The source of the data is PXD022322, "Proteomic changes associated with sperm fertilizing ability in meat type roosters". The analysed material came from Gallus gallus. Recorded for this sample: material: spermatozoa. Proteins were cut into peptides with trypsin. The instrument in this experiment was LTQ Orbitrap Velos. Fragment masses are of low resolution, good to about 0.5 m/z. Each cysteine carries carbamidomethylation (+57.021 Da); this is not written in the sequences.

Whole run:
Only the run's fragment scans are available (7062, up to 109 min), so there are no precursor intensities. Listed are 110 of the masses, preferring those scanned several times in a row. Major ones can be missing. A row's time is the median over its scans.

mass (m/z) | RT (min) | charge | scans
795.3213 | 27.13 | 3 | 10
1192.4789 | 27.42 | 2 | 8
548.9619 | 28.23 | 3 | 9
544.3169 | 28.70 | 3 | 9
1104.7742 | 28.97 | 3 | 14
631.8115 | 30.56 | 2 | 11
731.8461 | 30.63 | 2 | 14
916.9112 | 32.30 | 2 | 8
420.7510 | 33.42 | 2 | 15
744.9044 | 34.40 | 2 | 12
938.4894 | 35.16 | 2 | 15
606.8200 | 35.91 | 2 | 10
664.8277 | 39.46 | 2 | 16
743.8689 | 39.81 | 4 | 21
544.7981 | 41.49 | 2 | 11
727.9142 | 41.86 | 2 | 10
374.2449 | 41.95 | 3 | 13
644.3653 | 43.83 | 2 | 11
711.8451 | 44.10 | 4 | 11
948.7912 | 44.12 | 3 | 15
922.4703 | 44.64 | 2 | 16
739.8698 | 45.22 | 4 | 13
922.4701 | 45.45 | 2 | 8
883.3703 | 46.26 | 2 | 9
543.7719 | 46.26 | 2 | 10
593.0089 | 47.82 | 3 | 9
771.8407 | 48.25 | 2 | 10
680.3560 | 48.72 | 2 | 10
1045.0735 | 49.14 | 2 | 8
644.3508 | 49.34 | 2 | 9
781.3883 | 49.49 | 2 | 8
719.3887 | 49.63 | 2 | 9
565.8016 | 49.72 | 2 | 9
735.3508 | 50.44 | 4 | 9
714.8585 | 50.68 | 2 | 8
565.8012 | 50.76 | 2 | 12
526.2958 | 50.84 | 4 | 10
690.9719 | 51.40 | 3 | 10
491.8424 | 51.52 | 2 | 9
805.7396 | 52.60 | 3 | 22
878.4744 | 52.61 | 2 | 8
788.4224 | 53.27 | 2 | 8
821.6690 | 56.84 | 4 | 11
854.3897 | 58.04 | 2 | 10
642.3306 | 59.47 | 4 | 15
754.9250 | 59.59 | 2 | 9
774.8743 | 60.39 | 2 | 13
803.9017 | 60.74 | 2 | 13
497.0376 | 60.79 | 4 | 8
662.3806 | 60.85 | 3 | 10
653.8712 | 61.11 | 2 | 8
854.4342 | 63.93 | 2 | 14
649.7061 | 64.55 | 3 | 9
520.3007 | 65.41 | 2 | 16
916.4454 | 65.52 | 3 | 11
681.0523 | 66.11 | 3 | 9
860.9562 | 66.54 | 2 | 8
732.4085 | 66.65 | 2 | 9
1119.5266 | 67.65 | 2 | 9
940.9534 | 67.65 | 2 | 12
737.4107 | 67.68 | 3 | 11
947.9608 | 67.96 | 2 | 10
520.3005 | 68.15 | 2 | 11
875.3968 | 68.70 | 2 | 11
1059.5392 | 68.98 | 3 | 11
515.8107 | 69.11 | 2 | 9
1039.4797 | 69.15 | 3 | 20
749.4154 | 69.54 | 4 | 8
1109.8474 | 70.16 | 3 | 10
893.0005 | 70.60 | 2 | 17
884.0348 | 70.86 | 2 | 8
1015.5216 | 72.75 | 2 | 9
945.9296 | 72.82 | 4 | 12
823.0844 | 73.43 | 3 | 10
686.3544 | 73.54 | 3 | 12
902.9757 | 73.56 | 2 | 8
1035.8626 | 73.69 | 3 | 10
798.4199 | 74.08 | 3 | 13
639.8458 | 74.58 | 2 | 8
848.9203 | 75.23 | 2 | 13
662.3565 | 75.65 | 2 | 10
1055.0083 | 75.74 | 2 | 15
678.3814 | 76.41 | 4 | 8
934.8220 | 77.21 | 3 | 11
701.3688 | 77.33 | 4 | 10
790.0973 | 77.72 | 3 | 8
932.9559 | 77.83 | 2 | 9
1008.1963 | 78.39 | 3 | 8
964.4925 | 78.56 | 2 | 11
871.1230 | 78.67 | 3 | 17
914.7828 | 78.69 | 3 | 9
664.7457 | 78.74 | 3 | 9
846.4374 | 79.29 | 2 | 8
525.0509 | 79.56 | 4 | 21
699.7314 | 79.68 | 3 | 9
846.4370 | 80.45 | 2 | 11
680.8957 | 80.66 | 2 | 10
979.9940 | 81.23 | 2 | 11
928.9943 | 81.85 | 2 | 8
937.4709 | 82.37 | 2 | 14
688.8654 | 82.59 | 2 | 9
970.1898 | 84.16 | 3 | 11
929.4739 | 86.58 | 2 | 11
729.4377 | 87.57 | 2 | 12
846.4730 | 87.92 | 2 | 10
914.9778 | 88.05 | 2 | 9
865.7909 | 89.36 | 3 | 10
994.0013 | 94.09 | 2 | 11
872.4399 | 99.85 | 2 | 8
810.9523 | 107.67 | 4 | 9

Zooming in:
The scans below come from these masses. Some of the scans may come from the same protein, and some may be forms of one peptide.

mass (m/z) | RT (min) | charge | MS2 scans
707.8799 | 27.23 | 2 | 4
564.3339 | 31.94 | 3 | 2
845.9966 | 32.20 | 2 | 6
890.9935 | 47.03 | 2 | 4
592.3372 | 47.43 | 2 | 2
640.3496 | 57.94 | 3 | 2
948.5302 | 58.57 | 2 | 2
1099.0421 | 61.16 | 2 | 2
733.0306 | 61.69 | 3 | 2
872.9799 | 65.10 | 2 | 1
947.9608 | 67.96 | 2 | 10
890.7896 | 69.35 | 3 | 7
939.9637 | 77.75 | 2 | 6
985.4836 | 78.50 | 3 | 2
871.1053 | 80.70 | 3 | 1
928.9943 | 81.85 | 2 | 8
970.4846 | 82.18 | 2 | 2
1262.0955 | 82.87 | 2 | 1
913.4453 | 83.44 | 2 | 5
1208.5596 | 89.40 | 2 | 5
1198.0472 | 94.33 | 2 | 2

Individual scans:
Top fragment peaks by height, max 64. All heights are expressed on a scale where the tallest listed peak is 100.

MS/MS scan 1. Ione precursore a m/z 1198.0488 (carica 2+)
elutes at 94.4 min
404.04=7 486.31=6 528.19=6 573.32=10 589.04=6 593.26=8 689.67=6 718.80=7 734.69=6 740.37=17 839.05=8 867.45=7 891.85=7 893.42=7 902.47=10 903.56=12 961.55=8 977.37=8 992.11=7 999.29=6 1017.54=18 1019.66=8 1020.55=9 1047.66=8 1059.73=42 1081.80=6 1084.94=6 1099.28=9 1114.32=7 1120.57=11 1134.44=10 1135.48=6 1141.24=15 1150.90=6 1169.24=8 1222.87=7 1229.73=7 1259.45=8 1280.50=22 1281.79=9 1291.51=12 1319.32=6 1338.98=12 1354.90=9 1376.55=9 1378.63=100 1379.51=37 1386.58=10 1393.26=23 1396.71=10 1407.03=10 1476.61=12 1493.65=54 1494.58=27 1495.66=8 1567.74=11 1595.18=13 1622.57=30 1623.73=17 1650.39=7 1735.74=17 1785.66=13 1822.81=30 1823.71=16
Sequences that fit:
1. NYPVVSIEDPFDQDDWAAWK (very strong)
From: Alpha-enolase (ENO1, P51913)
Peak labels: 573.32 [b5], 902.47 [b8], 961.55 [y16^2], 1017.54 [b9], 1019.66 [y8], 1059.73 [y18^2], 1134.44 [y9], 1135.48 [y9+i], 1141.24 [y19^2], 1376.55 [b12], 1378.63 [y11], 1379.51 [y11+i], 1476.61 [y12-NH3], 1493.65 [y12], 1494.58 [y12+i], 1622.57 [y13], 1623.73 [y13+i], 1735.74 [y14], 1822.81 [y15], 1823.71 [y15+i]

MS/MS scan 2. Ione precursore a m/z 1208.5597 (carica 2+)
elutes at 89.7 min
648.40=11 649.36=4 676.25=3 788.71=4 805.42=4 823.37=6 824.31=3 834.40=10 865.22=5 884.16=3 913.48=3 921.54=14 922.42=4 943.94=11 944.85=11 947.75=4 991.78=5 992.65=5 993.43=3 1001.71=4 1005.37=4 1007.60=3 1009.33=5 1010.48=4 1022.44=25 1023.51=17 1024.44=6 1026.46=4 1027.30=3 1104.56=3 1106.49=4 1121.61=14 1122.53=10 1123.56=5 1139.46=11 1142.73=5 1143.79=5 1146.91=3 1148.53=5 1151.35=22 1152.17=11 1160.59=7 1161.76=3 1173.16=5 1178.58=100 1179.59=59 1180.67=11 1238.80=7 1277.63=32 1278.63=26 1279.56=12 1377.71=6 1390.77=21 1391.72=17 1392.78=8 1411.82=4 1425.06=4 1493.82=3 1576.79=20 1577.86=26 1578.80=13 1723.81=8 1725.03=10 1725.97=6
Sequences that fit:
1. GDSLGAPTGMTYSEQVEAYRQR (weak)
From: MARVEL domain containing 2 (MARVELD2, A0A8V0Y5U6), if the peptide is right
Peak labels: 805.42 [y6-NH3], 921.54 [y7], 922.42 [y7+i], 1022.44 [y18^2], 1121.61 [b21^2], 1151.35 [b12], 1152.17 [b12+i], 1160.59 [y9-H2O], 1161.76 [y9-H2O+i], 1178.58 [y9], 1179.59 [y9+i], 1411.82 [y11-NH3], 1576.79 [b16-H2O], 1577.86 [b16-NH3], 1578.80 [b16-NH3+i], 1723.81 [b17]

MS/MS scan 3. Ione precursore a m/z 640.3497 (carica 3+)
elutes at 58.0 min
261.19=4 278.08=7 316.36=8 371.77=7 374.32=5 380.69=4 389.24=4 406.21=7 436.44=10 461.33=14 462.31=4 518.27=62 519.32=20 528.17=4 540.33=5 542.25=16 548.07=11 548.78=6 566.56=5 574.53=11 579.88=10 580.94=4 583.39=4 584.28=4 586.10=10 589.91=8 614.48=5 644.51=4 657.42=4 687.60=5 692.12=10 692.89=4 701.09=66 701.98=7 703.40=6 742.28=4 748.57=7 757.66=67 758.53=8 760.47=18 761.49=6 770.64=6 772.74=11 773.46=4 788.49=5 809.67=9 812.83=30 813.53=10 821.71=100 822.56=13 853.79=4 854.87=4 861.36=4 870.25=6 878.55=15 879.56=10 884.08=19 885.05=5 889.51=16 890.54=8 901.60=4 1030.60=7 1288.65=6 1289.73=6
Sequences that fit:
1. YNQLLRIEEELGSKAR (very strong)
From: Alpha-enolase (ENO1, P51913)
Peak labels: 261.19 [b2-NH3], 278.08 [b2], 316.36 [y6^2], 374.32 [y3], 389.24 [b3-NH3], 406.21 [b3], 436.44 [y8-H2O^2], 461.33 [y4], 462.31 [y4+i], 518.27 [y5], 548.07 [y14^3], 566.56 [y10^2], 586.10 [y15^3], 644.51 [y11^2], 692.12 [y12-H2O^2], 701.09 [y12^2], 757.66 [y13^2], 760.47 [y7], 761.49 [y7+i], 773.46 [b13^2], 788.49 [b6], 821.71 [y14^2], 878.55 [y15^2], 889.51 [y8], 890.54 [y8+i], 901.60 [b7], 1030.60 [b8], 1288.65 [b10]

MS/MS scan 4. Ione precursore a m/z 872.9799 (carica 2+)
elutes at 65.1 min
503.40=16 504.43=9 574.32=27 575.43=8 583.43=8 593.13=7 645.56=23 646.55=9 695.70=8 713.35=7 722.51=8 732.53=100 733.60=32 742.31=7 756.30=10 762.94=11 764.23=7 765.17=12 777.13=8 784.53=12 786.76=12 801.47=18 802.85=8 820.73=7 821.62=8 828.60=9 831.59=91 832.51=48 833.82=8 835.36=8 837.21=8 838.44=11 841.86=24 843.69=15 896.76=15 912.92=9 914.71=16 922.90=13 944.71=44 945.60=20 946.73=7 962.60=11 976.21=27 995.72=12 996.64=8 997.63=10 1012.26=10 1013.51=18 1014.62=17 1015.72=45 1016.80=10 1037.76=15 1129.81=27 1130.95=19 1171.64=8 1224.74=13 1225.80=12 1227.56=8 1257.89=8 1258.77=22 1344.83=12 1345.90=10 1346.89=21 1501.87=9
Sequences that fit:
1. VTSLSQNAIVSAAGSIAR (very strong)
From: Nuclear pore complex protein Nup155 (NUP155, F1NPS0)
Peak labels: 503.40 [y5], 574.32 [y6], 575.43 [y6+i], 645.56 [y7], 646.55 [y7+i], 713.35 [b7-NH3], 732.53 [y8], 733.60 [y8+i], 764.23 [y16-H2O^2], 784.53 [b8-NH3], 801.47 [b8], 831.59 [y9], 832.51 [y9+i], 914.71 [b9], 944.71 [y10], 945.60 [y10+i], 995.72 [b10-H2O], 997.63 [y11-H2O], 1013.51 [b10], 1015.72 [y11], 1016.80 [y11+i], 1129.81 [y12], 1130.95 [y12+i], 1171.64 [b12], 1224.74 [b13-H2O], 1257.89 [y13], 1344.83 [y14], 1345.90 [y14+i]

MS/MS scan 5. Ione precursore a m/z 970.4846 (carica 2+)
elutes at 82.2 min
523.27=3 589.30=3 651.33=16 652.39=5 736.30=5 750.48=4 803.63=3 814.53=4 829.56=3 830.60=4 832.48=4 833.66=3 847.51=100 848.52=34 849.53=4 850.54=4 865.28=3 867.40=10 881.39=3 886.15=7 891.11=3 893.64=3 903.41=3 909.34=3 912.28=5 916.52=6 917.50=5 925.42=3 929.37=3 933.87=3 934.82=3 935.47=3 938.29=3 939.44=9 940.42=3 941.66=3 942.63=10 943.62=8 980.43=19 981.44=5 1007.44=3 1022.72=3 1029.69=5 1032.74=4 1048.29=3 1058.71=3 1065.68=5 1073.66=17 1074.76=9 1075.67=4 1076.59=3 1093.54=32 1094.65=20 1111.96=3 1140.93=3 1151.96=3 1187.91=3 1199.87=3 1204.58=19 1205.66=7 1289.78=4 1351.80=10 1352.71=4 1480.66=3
Sequences that fit:
1. LAM[+15.9949]QEFMILPVGADNFK (very strong)
From: a variant or close relative of Alpha-enolase (ENO1, P51913)
Peak labels: 523.27 [y4], 589.30 [b5], 651.33 [y6], 652.39 [y6+i], 736.30 [b6], 750.48 [y7], 829.56 [y8-H2O], 847.51 [y8], 848.52 [y8+i], 867.40 [b7], 942.63 [y9-H2O], 980.43 [b8], 981.44 [b8+i], 1073.66 [y10], 1074.76 [y10+i], 1093.54 [b9], 1094.65 [b9+i], 1204.58 [y11], 1205.66 [y11+i], 1289.78 [b11], 1351.80 [y12], 1352.71 [y12+i], 1480.66 [y13]

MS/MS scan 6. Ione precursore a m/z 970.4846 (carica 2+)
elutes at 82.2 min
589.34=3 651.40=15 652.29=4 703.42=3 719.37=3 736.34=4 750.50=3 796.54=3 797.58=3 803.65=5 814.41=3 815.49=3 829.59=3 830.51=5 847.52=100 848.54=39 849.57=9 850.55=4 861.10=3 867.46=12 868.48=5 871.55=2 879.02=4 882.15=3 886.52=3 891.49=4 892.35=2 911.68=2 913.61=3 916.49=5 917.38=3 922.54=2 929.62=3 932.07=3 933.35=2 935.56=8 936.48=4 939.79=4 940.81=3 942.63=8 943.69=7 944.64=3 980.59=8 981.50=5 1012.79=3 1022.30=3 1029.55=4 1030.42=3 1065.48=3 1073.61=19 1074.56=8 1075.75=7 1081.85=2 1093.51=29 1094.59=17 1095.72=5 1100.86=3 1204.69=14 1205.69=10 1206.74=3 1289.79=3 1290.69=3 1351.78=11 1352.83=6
Same precursor as scan 5 and at about the same time. The peaks in common include that scan's b9, b11, y6, y7, y8, y10, y11 and y12.
Sequences that fit:
1. LAM[+15.9949]QEFMILPVGADNFK (very strong)
From: a variant or close relative of Alpha-enolase (ENO1, P51913)
Peak labels: 589.34 [b5], 651.40 [y6], 652.29 [y6+i], 719.37 [b6-NH3], 736.34 [b6], 750.50 [y7], 830.51 [y8-NH3], 847.52 [y8], 848.54 [y8+i], 867.46 [b7], 868.48 [b7+i], 942.63 [y9-H2O], 980.59 [b8], 981.50 [b8+i], 1073.61 [y10], 1074.56 [y10+i], 1093.51 [b9], 1094.59 [b9+i], 1204.69 [y11], 1205.69 [y11+i], 1289.79 [b11], 1290.69 [b11+i], 1351.78 [y12], 1352.83 [y12+i]

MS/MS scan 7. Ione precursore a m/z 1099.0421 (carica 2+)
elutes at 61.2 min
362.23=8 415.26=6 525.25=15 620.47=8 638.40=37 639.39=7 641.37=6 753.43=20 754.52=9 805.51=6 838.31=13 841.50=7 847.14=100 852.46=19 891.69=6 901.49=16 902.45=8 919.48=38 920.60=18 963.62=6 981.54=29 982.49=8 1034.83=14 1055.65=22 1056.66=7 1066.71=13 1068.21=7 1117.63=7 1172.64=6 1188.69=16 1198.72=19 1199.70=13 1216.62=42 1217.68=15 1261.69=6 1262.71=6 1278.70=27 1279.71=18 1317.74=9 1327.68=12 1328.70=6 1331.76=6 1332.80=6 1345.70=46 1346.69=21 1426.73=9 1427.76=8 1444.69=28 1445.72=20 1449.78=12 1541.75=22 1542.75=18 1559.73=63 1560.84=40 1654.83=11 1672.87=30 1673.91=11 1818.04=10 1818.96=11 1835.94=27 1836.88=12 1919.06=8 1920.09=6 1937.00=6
Sequences that fit:
1. EIFDSRGNPTVEVDLYTNK (very strong)
From: Alpha-enolase (ENO1, P51913)
Peak labels: 525.25 [y4], 620.47 [y5-H2O], 638.40 [y5], 639.39 [y5+i], 753.43 [y6], 754.52 [y6+i], 805.51 [b7], 847.14 [y15^2], 852.46 [y7], 901.49 [b8-H2O], 919.48 [b8], 920.60 [b8+i], 963.62 [y8-H2O], 981.54 [y8], 982.49 [y8+i], 1034.83 [y18^2], 1117.63 [b10], 1188.69 [a11], 1198.72 [b11-H2O], 1199.70 [b11-H2O+i], 1216.62 [b11], 1217.68 [b11+i], 1261.69 [y11-NH3], 1262.71 [y11-NH3+i], 1278.70 [y11], 1279.71 [y11+i], 1327.68 [b12-H2O], 1345.70 [b12], 1346.69 [b12+i], 1426.73 [b13-H2O], 1444.69 [b13], 1445.72 [b13+i], 1449.78 [y13], 1541.75 [b14-H2O], 1559.73 [b14], 1560.84 [b14+i], 1654.83 [b15-H2O], 1672.87 [b15], 1673.91 [b15+i], 1818.04 [b16-H2O], 1818.96 [b16-H2O+i], 1835.94 [b16], 1836.88 [b16+i], 1919.06 [b17-H2O]

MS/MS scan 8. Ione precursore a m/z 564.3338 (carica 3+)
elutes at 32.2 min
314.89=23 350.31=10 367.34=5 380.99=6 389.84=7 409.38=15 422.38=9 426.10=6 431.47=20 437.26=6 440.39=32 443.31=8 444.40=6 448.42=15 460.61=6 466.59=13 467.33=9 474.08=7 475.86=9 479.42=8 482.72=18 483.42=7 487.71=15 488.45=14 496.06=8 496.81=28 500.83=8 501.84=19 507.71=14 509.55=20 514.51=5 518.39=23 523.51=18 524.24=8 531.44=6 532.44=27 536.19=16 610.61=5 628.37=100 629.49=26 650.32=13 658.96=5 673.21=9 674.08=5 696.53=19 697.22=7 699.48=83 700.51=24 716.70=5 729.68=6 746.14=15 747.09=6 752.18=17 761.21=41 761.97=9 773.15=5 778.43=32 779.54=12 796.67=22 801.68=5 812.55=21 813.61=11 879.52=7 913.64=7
Sequences that fit:
1. AVEHVNKTIAPALISK (very strong)
From: Alpha-enolase (ENO1, P51913)
Peak labels: 314.89 [y6^2], 350.31 [y7^2], 389.84 [b7^2], 437.26 [b4], 440.39 [b8^2], 443.31 [y4-NH3], 496.81 [b9^2], 531.44 [y5], 532.44 [b10^2], 536.19 [b5], 628.37 [y6], 629.49 [y6+i], 650.32 [b6], 673.21 [b13^2], 696.53 [y13^2], 699.48 [y7], 700.51 [y7+i], 729.68 [b14^2], 761.21 [y14^2], 773.15 [b15^2], 778.43 [b7], 779.54 [b7+i], 812.55 [y8], 813.61 [y8+i], 879.52 [b8], 913.64 [y9]

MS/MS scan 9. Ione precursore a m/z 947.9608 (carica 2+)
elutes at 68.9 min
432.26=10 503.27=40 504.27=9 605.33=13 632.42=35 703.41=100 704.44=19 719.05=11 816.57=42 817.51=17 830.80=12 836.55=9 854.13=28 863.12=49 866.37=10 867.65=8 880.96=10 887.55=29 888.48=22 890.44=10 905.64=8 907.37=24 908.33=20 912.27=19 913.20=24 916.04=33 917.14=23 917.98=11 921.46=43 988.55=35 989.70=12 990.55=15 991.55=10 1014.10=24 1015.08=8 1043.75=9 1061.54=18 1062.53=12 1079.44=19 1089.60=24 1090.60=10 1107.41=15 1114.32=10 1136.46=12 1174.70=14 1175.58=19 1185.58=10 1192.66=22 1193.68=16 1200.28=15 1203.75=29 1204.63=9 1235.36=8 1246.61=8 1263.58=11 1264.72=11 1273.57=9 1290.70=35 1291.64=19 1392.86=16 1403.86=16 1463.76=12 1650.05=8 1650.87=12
Sequences that fit:
1. M[+15.9949]REAQSMGKEALADSVR (moderate)
From: Serine/threonine-protein kinase ULK3 (ULK3, Q5ZJH6), if the peptide is right
Peak labels: 632.42 [b5 or y12^2], 890.44 [b8-NH3], 907.37 [b8], 988.55 [y9], 989.70 [y9+i], 1235.36 [b11], 1246.61 [y12-NH3], 1263.58 [y12], 1264.72 [y12+i]

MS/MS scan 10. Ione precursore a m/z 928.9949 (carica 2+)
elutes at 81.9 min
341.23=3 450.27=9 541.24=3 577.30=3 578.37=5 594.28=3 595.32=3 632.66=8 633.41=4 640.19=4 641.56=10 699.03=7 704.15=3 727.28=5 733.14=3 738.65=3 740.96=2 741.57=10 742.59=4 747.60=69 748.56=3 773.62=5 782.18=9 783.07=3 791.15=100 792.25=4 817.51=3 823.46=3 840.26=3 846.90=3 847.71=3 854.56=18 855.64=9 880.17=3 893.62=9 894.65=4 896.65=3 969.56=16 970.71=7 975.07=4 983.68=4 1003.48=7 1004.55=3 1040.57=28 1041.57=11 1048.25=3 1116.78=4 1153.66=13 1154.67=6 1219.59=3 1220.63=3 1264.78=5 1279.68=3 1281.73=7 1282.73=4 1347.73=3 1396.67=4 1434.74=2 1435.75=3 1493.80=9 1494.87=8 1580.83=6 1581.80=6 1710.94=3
Sequences that fit:
1. YISPDQLADLYKGFVK (very strong)
From: a variant or close relative of Alpha-enolase (ENO1, P51913)
Peak labels: 450.27 [y4], 577.30 [y10^2], 578.37 [y5], 632.66 [y11-H2O^2], 641.56 [y11^2], 699.03 [y12^2], 741.57 [y6], 742.59 [y6+i], 747.60 [y13^2], 782.18 [y14-H2O^2], 791.15 [y14^2], 817.51 [b7], 854.56 [y7], 855.64 [y7+i], 969.56 [y8], 970.71 [y8+i], 1003.48 [b9], 1004.55 [b9+i], 1040.57 [y9], 1041.57 [y9+i], 1153.66 [y10], 1154.67 [y10+i], 1264.78 [y11-NH3], 1279.68 [b11], 1281.73 [y11], 1282.73 [y11+i], 1396.67 [y12], 1493.80 [y13], 1494.87 [y13+i], 1580.83 [y14], 1581.80 [y14+i], 1710.94 [b15]

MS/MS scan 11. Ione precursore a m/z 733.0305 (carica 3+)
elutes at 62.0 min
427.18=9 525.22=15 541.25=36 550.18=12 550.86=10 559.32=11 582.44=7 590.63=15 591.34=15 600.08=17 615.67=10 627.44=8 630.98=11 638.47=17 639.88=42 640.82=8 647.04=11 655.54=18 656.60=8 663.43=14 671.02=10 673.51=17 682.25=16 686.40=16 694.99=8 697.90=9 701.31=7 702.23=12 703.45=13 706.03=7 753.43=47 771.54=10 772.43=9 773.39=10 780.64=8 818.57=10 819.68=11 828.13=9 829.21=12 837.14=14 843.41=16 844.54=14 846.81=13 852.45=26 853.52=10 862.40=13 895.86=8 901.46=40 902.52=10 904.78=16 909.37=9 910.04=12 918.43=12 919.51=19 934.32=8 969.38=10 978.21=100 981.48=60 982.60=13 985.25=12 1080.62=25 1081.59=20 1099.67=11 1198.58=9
Same neutral mass as scan 7, in a different charge state. Shared peaks include scan 7's b8, y4, y5, y6, y7 and y8.
Sequences that fit:
1. EIFDSRGNPTVEVDLYTNK (very strong)
From: Alpha-enolase (ENO1, P51913)
Peak labels: 525.22 [y4], 541.25 [y9^2], 559.32 [b10^2], 582.44 [y10-H2O^2], 591.34 [y10^2], 638.47 [y5], 639.88 [y11^2], 673.51 [b12^2], 753.43 [y6], 771.54 [b14-H2O^2], 780.64 [b14^2], 828.13 [b15-H2O^2], 837.14 [b15^2], 852.45 [y7], 853.52 [y7+i], 901.46 [b8-H2O], 902.52 [b8-H2O+i], 904.78 [y16^2], 918.43 [b16^2], 919.51 [b8], 978.21 [y17^2], 981.48 [y8], 982.60 [y8+i], 1080.62 [y9], 1081.59 [y9+i]

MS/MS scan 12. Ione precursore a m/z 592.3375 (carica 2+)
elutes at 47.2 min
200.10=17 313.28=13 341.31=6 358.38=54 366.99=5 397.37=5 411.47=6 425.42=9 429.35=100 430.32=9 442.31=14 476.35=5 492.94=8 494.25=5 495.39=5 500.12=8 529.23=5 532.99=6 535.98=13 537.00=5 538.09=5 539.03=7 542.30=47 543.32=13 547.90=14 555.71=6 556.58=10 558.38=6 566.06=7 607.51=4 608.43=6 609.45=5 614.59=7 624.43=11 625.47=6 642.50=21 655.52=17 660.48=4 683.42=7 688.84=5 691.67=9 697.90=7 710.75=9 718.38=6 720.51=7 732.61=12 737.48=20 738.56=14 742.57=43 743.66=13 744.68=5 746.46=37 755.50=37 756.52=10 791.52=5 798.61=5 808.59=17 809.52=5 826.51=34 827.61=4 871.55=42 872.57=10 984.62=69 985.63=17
Sequences that fit:
1. AQLESIIAPNK (very strong)
From: Axonemal dynein light intermediate polypeptide 1 (DNALI1, A0A8V0Z3P5)
Peak labels: 200.10 [b2], 313.28 [b3], 341.31 [y3-NH3], 358.38 [y3], 425.42 [b4-NH3], 429.35 [y4], 430.32 [y4+i], 442.31 [b4], 492.94 [y9^2], 529.23 [b5], 542.30 [y5], 543.32 [y5+i], 547.90 [y10-H2O^2], 624.43 [b6-H2O], 642.50 [b6], 655.52 [y6], 737.48 [b7-H2O], 742.57 [y7], 743.66 [y7+i], 755.50 [b7], 756.52 [b7+i], 808.59 [b8-H2O], 826.51 [b8], 827.61 [b8+i], 871.55 [y8], 872.57 [y8+i], 984.62 [y9], 985.63 [y9+i]

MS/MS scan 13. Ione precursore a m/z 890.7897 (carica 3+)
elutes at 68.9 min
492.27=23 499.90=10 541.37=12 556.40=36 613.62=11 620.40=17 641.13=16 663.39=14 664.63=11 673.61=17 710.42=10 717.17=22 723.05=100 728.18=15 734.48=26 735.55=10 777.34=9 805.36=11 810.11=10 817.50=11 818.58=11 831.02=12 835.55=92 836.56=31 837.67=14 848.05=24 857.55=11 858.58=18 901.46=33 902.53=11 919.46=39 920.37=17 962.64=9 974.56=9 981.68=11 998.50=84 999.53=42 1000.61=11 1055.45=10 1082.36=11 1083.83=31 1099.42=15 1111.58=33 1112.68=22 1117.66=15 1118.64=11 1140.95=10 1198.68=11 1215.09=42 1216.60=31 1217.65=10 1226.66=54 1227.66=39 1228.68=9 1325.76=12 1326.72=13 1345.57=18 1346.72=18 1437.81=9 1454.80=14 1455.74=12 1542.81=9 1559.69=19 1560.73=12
Compared with scan 11, this peptide measures about 473.28 Da heavier. Shared peaks include that scan's b8 and b12^2. Moved by the same mass: scan 11's y4 to 998.50 (y8 here), y5 to 1111.58 (y9 here), y6 to 1226.66 (y10 here), y7 to 1325.76 (y11 here), y8 to 1454.80 (y12 here).
Sequences that fit:
1. EIFDSRGNPTVEVDLYTNKGLFR (very strong)
From: Alpha-enolase (ENO1, P51913)
Peak labels: 492.27 [y4], 499.90 [y8^2 or b9-H2O^2], 556.40 [y9^2], 620.40 [y5], 663.39 [y11^2], 673.61 [b12^2], 723.05 [b13^2], 728.18 [y12^2], 734.48 [y6], 735.55 [y6+i], 777.34 [y13^2 or a7], 805.36 [b7], 817.50 [y7-H2O], 835.55 [y7], 836.56 [y7+i], 848.05 [y22^3], 901.46 [b8-H2O], 902.53 [b8-H2O+i], 919.46 [b8], 920.37 [b8+i], 998.50 [y8], 999.53 [y8+i], 1083.83 [y19^2], 1099.42 [b10-H2O], 1111.58 [y9], 1112.68 [y9+i], 1117.66 [b10], 1140.95 [y20^2], 1215.09 [y21^2], 1216.60 [b11], 1217.65 [b11+i], 1226.66 [y10], 1227.66 [y10+i], 1325.76 [y11], 1345.57 [b12], 1346.72 [b12+i], 1454.80 [y12], 1455.74 [y12+i], 1559.69 [b14], 1560.73 [b14+i]

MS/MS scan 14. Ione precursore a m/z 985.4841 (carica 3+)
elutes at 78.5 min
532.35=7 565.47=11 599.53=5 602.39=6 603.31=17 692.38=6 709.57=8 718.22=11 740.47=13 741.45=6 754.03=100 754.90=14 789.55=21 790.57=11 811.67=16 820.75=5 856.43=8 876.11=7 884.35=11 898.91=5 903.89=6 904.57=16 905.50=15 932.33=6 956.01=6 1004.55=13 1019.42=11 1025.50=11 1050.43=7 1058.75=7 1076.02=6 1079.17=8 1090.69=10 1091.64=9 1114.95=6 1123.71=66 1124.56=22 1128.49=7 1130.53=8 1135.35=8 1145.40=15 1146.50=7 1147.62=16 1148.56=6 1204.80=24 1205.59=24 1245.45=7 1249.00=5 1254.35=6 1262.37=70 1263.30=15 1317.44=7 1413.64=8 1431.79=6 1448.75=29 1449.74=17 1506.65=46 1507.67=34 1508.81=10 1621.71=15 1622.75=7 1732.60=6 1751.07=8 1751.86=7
Sequences that fit:
1. GFVKNYPVVSIEDPFDQDDWAAWKK (very strong)
From: Alpha-enolase (ENO1, P51913)
Peak labels: 532.35 [y4], 603.31 [y5], 692.38 [b6-NH3], 709.57 [b6], 754.03 [y12^2], 789.55 [y6], 790.57 [y6+i], 811.67 [y13^2], 876.11 [y14^2], 904.57 [y7 or b16^2], 932.33 [y15^2], 1004.55 [b9], 1019.42 [y8], 1025.50 [y17^2], 1123.71 [y19^2], 1130.53 [y9-NH3], 1147.62 [y9], 1148.56 [y9+i], 1204.80 [b11], 1262.37 [y21^2 or y10], 1431.79 [b13-NH3], 1448.75 [b13], 1449.74 [b13+i], 1506.65 [y12], 1507.67 [y12+i], 1621.71 [y13], 1622.75 [y13+i]

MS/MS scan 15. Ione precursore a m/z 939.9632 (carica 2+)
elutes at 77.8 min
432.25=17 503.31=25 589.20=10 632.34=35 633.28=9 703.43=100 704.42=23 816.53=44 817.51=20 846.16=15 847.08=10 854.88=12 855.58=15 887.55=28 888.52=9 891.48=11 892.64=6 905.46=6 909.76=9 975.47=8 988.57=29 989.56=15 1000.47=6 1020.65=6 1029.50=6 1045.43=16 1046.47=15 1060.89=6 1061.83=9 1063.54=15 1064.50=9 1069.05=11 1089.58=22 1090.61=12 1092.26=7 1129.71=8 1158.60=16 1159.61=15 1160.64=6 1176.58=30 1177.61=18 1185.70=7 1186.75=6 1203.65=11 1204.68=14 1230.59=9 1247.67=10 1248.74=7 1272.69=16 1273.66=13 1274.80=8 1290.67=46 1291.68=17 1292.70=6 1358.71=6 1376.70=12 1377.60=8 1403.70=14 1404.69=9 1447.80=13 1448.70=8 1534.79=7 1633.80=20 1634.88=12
Sequences that fit:
1. MREAQSMGKEALADSVR (weak)
2. SSSTRSIDTQTPSVQER (very weak)
Different peptides fit this precursor.
From: Serine/threonine-protein kinase ULK3 (ULK3, Q5ZJH6), if the peptide is right
Peak labels for the first candidate: 632.34 [y12^2], 703.43 [b6], 704.42 [b6+i], 891.48 [b8], 892.64 [b8+i], 988.57 [y9], 989.56 [y9+i], 1158.60 [y11-H2O], 1176.58 [y11], 1177.61 [y11+i], 1403.70 [b13], 1404.69 [b13+i]

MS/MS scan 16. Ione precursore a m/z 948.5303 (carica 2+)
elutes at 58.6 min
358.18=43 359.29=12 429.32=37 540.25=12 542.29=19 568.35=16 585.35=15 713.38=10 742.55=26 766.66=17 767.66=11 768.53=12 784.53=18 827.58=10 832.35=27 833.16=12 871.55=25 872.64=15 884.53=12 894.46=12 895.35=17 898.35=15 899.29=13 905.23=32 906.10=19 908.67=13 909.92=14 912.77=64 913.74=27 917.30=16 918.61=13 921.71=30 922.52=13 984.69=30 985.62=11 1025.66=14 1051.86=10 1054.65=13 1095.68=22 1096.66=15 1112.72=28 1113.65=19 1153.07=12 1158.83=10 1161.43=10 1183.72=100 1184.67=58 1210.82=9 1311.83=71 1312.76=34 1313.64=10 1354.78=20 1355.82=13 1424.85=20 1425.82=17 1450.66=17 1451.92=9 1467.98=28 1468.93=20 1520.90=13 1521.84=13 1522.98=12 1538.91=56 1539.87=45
Relative to scan 12, the neutral mass is about 712.39 Da heavier. Shared peaks include scan 12's y3, y4, y5, y7, y8 and y9. Shifted by that mass: scan 12's b3 to 1025.66 (b9 here), b6 to 1354.78 (b12 here), b7 to 1467.98 (b13 here), b8 to 1538.91 (b14 here).
Sequences that fit:
1. TNQQLKAQLESIIAPNK (very strong)
From: Axonemal dynein light intermediate polypeptide 1 (DNALI1, A0A8V0Z3P5)
Peak labels: 358.18 [y3], 359.29 [y3+i], 429.32 [y4], 542.29 [y5], 568.35 [b5-NH3], 585.35 [b5], 713.38 [b6], 742.55 [y7], 784.53 [b7], 871.55 [y8], 872.64 [y8+i], 884.53 [a8], 894.46 [b8-H2O], 898.35 [y16^2], 984.69 [y9], 985.62 [y9+i], 1025.66 [b9], 1095.68 [y10-NH3], 1096.66 [y10-NH3+i], 1112.72 [y10], 1113.65 [y10+i], 1183.72 [y11], 1184.67 [y11+i], 1311.83 [y12], 1312.76 [y12+i], 1354.78 [b12], 1355.82 [b12+i], 1424.85 [y13], 1425.82 [y13+i], 1467.98 [b13], 1468.93 [b13+i], 1520.90 [b14-H2O], 1521.84 [b14-H2O+i], 1538.91 [b14], 1539.87 [b14+i]

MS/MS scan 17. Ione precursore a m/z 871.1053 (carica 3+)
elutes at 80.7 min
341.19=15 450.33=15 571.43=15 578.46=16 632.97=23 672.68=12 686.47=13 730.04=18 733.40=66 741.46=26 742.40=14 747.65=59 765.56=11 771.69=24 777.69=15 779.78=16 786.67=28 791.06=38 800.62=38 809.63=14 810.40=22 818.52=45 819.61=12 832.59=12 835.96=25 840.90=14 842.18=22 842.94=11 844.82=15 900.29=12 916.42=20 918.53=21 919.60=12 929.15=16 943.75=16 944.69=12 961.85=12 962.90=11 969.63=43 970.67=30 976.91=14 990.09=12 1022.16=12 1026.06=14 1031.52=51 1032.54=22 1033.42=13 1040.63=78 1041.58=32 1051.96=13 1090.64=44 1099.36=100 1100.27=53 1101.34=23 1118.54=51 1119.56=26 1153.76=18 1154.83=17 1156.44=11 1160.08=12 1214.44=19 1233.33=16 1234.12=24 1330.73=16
Relative to scan 10, the neutral mass is about 754.32 Da heavier. Recurring here: scan 10's y4, y5, y6, y8, y9, y10, y13^2 and y14^2.
Sequences that fit:
1. SPDDPSRYISPDQLADLYKGFVK (very strong)
From: a variant or close relative of Alpha-enolase (ENO1, P51913)
Peak labels: 450.33 [y4], 578.46 [y5], 730.04 [b13^2], 733.40 [y19^3], 741.46 [y6], 742.40 [y6+i], 747.65 [y13^2], 786.67 [b14^2], 791.06 [y14^2], 918.53 [b8], 919.60 [b8+i], 929.15 [y16^2], 969.63 [y8], 970.67 [y8+i], 1031.52 [b9], 1032.54 [b9+i], 1040.63 [y9], 1041.58 [y9+i], 1099.36 [y19^2], 1118.54 [b10], 1119.56 [b10+i], 1153.76 [y10], 1154.83 [y10+i], 1214.44 [y21^2], 1233.33 [b22^2], 1330.73 [b12]

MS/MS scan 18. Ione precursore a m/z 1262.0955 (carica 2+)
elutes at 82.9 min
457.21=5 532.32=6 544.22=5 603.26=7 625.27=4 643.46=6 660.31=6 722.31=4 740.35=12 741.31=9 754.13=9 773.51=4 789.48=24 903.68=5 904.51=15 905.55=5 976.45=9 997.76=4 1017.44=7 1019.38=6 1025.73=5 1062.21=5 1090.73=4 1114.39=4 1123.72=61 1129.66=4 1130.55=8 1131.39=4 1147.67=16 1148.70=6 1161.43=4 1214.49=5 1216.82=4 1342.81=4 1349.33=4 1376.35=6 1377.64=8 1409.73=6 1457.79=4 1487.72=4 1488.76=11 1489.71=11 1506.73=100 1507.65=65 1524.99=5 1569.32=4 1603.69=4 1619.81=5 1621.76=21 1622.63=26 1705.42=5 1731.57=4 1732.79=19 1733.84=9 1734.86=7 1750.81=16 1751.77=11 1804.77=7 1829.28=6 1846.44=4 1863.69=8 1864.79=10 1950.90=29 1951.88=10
Against scan 1, this peptide measures about 128.09 Da heavier. The peaks in common include that scan's b9. Moved by the same mass: that scan's y8 to 1147.67 (y9 here), y11 to 1506.73 (y12 here), y12 to 1621.76 (y13 here), y13 to 1750.81 (y14 here), y14 to 1863.69 (y15 here).
Sequences that fit:
1. NYPVVSIEDPFDQDDWAAWKK (very strong)
From: Alpha-enolase (ENO1, P51913)
Peak labels: 457.21 [b4-NH3], 532.32 [y4], 603.26 [y5], 643.46 [b6-NH3], 660.31 [b6], 754.13 [y12^2], 773.51 [b7], 789.48 [y6], 904.51 [y7], 905.55 [y7+i], 1017.44 [b9], 1019.38 [y8], 1025.73 [y17^2], 1123.72 [y19^2], 1129.66 [y9-H2O], 1130.55 [y9-NH3], 1131.39 [y9-NH3+i], 1147.67 [y9], 1148.70 [y9+i], 1409.73 [y11], 1487.72 [b13-NH3], 1488.76 [y12-H2O], 1506.73 [y12], 1507.65 [y12+i], 1603.69 [y13-H2O], 1619.81 [b14], 1621.76 [y13], 1622.63 [y13+i], 1732.79 [y14-H2O], 1733.84 [y14-H2O+i], 1750.81 [y14], 1751.77 [y14+i], 1863.69 [y15], 1864.79 [y15+i], 1950.90 [y16], 1951.88 [y16+i]

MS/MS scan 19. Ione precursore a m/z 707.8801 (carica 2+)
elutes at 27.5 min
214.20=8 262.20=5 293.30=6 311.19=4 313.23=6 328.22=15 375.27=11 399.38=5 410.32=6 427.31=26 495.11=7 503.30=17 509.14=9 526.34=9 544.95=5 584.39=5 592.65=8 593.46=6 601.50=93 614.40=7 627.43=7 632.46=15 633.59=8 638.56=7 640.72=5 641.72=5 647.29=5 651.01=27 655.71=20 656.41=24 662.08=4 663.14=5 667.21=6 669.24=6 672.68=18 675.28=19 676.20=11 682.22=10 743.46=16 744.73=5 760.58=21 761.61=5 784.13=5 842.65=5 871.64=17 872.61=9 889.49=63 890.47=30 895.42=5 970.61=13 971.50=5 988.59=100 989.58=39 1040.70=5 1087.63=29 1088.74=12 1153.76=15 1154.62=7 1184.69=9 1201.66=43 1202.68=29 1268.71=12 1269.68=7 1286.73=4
Sequences that fit:
1. NVNVVEQEKIDK (very strong)
From: Alpha-enolase (ENO1, P51913)
Peak labels: 214.20 [b2], 262.20 [y2], 311.19 [b3-NH3], 328.22 [b3], 375.27 [y3], 399.38 [a4], 410.32 [b4-NH3], 427.31 [b4], 503.30 [y4], 526.34 [b5], 601.50 [y10^2], 614.40 [y5-H2O], 627.43 [a6], 632.46 [y5], 633.59 [y5+i], 651.01 [y11^2], 743.46 [y6-NH3], 760.58 [y6], 761.61 [y6+i], 889.49 [y7], 890.47 [y7+i], 895.42 [b8-NH3], 970.61 [y8-H2O], 988.59 [y8], 989.58 [y8+i], 1040.70 [b9], 1087.63 [y9], 1088.74 [y9+i], 1153.76 [b10], 1154.62 [b10+i], 1184.69 [y10-NH3], 1201.66 [y10], 1202.68 [y10+i], 1268.71 [b11], 1269.68 [b11+i]

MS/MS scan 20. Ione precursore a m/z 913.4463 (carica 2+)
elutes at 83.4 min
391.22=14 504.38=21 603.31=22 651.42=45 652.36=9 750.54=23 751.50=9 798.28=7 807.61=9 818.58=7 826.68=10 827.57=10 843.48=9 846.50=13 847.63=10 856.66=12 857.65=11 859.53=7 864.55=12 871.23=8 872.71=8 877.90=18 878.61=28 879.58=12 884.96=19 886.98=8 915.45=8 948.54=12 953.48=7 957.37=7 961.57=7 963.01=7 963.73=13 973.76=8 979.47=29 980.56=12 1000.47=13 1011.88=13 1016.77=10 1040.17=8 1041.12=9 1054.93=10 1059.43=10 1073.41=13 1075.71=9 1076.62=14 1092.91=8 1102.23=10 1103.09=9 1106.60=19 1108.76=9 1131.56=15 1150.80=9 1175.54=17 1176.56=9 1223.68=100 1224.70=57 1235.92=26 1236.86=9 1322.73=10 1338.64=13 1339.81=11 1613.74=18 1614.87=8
Sequences that fit:
1. IVDCDPFTQVFLESR (very strong)
From: EF-hand domain containing 1 (EFHC1, A0A8V0XUH6)
Peak labels: 391.22 [y3], 504.38 [y4], 603.31 [b5], 651.42 [y5], 652.36 [y5+i], 750.54 [y6], 751.50 [y6+i], 798.28 [y13-H2O^2], 807.61 [y13^2], 878.61 [y7], 879.58 [y7+i], 948.54 [b8], 961.57 [y8-H2O], 979.47 [y8], 980.56 [y8+i], 1059.43 [b9-NH3], 1076.62 [b9], 1175.54 [b10], 1176.56 [b10+i], 1223.68 [y10], 1224.70 [y10+i], 1322.73 [b11], 1338.64 [y11], 1339.81 [y11+i], 1613.74 [y13], 1614.87 [y13+i]

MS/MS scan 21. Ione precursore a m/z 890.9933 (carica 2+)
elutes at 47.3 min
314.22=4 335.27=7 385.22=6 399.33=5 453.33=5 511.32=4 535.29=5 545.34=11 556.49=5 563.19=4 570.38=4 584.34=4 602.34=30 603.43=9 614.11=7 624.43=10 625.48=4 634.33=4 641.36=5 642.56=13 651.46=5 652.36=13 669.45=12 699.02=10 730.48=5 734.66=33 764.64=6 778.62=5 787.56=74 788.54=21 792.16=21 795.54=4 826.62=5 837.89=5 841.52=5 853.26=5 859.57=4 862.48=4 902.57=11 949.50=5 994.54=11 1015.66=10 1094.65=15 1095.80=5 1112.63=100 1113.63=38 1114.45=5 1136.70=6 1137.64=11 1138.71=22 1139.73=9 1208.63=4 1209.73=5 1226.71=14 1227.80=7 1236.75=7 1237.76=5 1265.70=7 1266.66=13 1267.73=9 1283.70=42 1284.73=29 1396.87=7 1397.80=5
Sequences that fit:
1. VVDALGNPIDGKGPITSK (very strong)
From: ATP synthase subunit alpha (ATP5F1AZ, A0A1D5PN54)
Peak labels: 314.22 [b3], 335.27 [y3], 385.22 [b4], 545.34 [y5], 584.34 [y6-H2O], 602.34 [y6], 603.43 [y6+i], 614.11 [y12^2], 641.36 [a7], 642.56 [y13^2], 651.46 [b7-H2O], 652.36 [b7-NH3], 669.45 [b7], 699.02 [y14^2], 730.48 [y7], 734.66 [y15^2], 787.56 [y8], 788.54 [y8+i], 792.16 [y16^2], 841.52 [y17^2], 862.48 [b9-NH3], 902.57 [y9], 994.54 [b10], 1015.66 [y10], 1094.65 [y11-H2O], 1095.80 [y11-H2O+i], 1112.63 [y11], 1113.63 [y11+i], 1209.73 [y12-NH3], 1226.71 [y12], 1227.80 [y12+i], 1236.75 [b13], 1237.76 [b13+i], 1265.70 [y13-H2O], 1266.66 [y13-NH3], 1267.73 [y13-NH3+i], 1283.70 [y13], 1284.73 [y13+i], 1396.87 [y14], 1397.80 [y14+i]

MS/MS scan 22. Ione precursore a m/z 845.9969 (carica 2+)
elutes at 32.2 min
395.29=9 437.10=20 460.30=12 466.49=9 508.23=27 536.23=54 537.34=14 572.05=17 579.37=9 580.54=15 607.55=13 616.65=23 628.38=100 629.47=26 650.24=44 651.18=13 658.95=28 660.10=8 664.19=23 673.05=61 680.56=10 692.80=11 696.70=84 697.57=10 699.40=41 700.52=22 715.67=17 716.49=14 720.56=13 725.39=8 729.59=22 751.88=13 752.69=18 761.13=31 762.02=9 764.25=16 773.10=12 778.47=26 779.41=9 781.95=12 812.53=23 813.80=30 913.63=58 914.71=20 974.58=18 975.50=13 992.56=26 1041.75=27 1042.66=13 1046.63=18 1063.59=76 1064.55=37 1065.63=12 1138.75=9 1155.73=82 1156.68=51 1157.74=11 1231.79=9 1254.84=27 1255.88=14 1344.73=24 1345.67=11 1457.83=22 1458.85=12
Same neutral mass as scan 8, in a different charge state and at about the same time. Shared peaks include that scan's b14^2, b15^2, y6, y7, y8, y9, y13^2 and y14^2.
Sequences that fit:
1. AVEHVNKTIAPALISK (very strong)
From: Alpha-enolase (ENO1, P51913)
Peak labels: 437.10 [b4], 460.30 [y4], 508.23 [a5], 536.23 [b5], 537.34 [b5+i], 628.38 [y6], 629.47 [y6+i], 650.24 [b6], 651.18 [b6+i], 673.05 [b13^2], 696.70 [y13^2], 699.40 [y7], 700.52 [y7+i], 729.59 [b14^2], 761.13 [y14^2], 773.10 [b15^2], 778.47 [b7], 779.41 [b7+i], 812.53 [y8], 913.63 [y9], 914.71 [y9+i], 974.58 [b9-H2O], 992.56 [b9], 1041.75 [y10], 1042.66 [y10+i], 1046.63 [b10-NH3], 1063.59 [b10], 1064.55 [b10+i], 1155.73 [y11], 1156.68 [y11+i], 1231.79 [b12], 1254.84 [y12], 1255.88 [y12+i], 1344.73 [b13], 1345.67 [b13+i], 1457.83 [b14], 1458.85 [b14+i]

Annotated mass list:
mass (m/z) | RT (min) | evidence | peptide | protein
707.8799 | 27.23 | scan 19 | NVNVVEQEKIDK | ENO1
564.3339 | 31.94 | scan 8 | AVEHVNKTIAPALISK | ENO1
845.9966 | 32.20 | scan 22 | AVEHVNKTIAPALISK | ENO1
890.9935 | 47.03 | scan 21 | VVDALGNPIDGKGPITSK | ATP5F1AZ
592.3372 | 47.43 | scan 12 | AQLESIIAPNK | DNALI1
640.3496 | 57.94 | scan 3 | YNQLLRIEEELGSKAR | ENO1
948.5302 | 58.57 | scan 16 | TNQQLKAQLESIIAPNK | DNALI1
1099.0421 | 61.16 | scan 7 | EIFDSRGNPTVEVDLYTNK | ENO1
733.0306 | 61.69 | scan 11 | EIFDSRGNPTVEVDLYTNK | ENO1
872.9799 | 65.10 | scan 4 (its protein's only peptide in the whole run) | VTSLSQNAIVSAAGSIAR | NUP155 (rests on one peptide)
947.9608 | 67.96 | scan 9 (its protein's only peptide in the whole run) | M[+15.9949]REAQSMGKEALADSVR (uncertain) | ULK3, if the peptide is right (rests on one peptide)
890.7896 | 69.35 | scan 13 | EIFDSRGNPTVEVDLYTNKGLFR | ENO1
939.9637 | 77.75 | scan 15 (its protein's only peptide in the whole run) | MREAQSMGKEALADSVR (uncertain) | ULK3, if the peptide is right (rests on one peptide)
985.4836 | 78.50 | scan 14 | GFVKNYPVVSIEDPFDQDDWAAWKK | ENO1
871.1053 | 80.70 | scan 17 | SPDDPSRYISPDQLADLYKGFVK | a variant or close relative of ENO1
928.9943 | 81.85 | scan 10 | YISPDQLADLYKGFVK | a variant or close relative of ENO1
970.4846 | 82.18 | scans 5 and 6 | LAM[+15.9949]QEFMILPVGADNFK | a variant or close relative of ENO1
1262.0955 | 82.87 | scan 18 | NYPVVSIEDPFDQDDWAAWKK | ENO1
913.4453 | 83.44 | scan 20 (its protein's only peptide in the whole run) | IVDCDPFTQVFLESR | EFHC1 (rests on one peptide)
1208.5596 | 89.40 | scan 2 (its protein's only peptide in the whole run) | GDSLGAPTGMTYSEQVEAYRQR (uncertain) | MARVELD2, if the peptide is right (rests on one peptide)
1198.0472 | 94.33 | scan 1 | NYPVVSIEDPFDQDDWAAWK | ENO1

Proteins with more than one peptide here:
- Scans 1, 3, 5, 6, 7, 8, 10, 11, 13, 14, 17, 18, 19 and 22: 11 peptides of Alpha-enolase (ENO1, P51913) or of its close relatives.
- Scans 12 and 16: 2 peptides of Axonemal dynein light intermediate polypeptide 1 (DNALI1, A0A8V0Z3P5). These scans cover residues 241-257 of its 257 residues.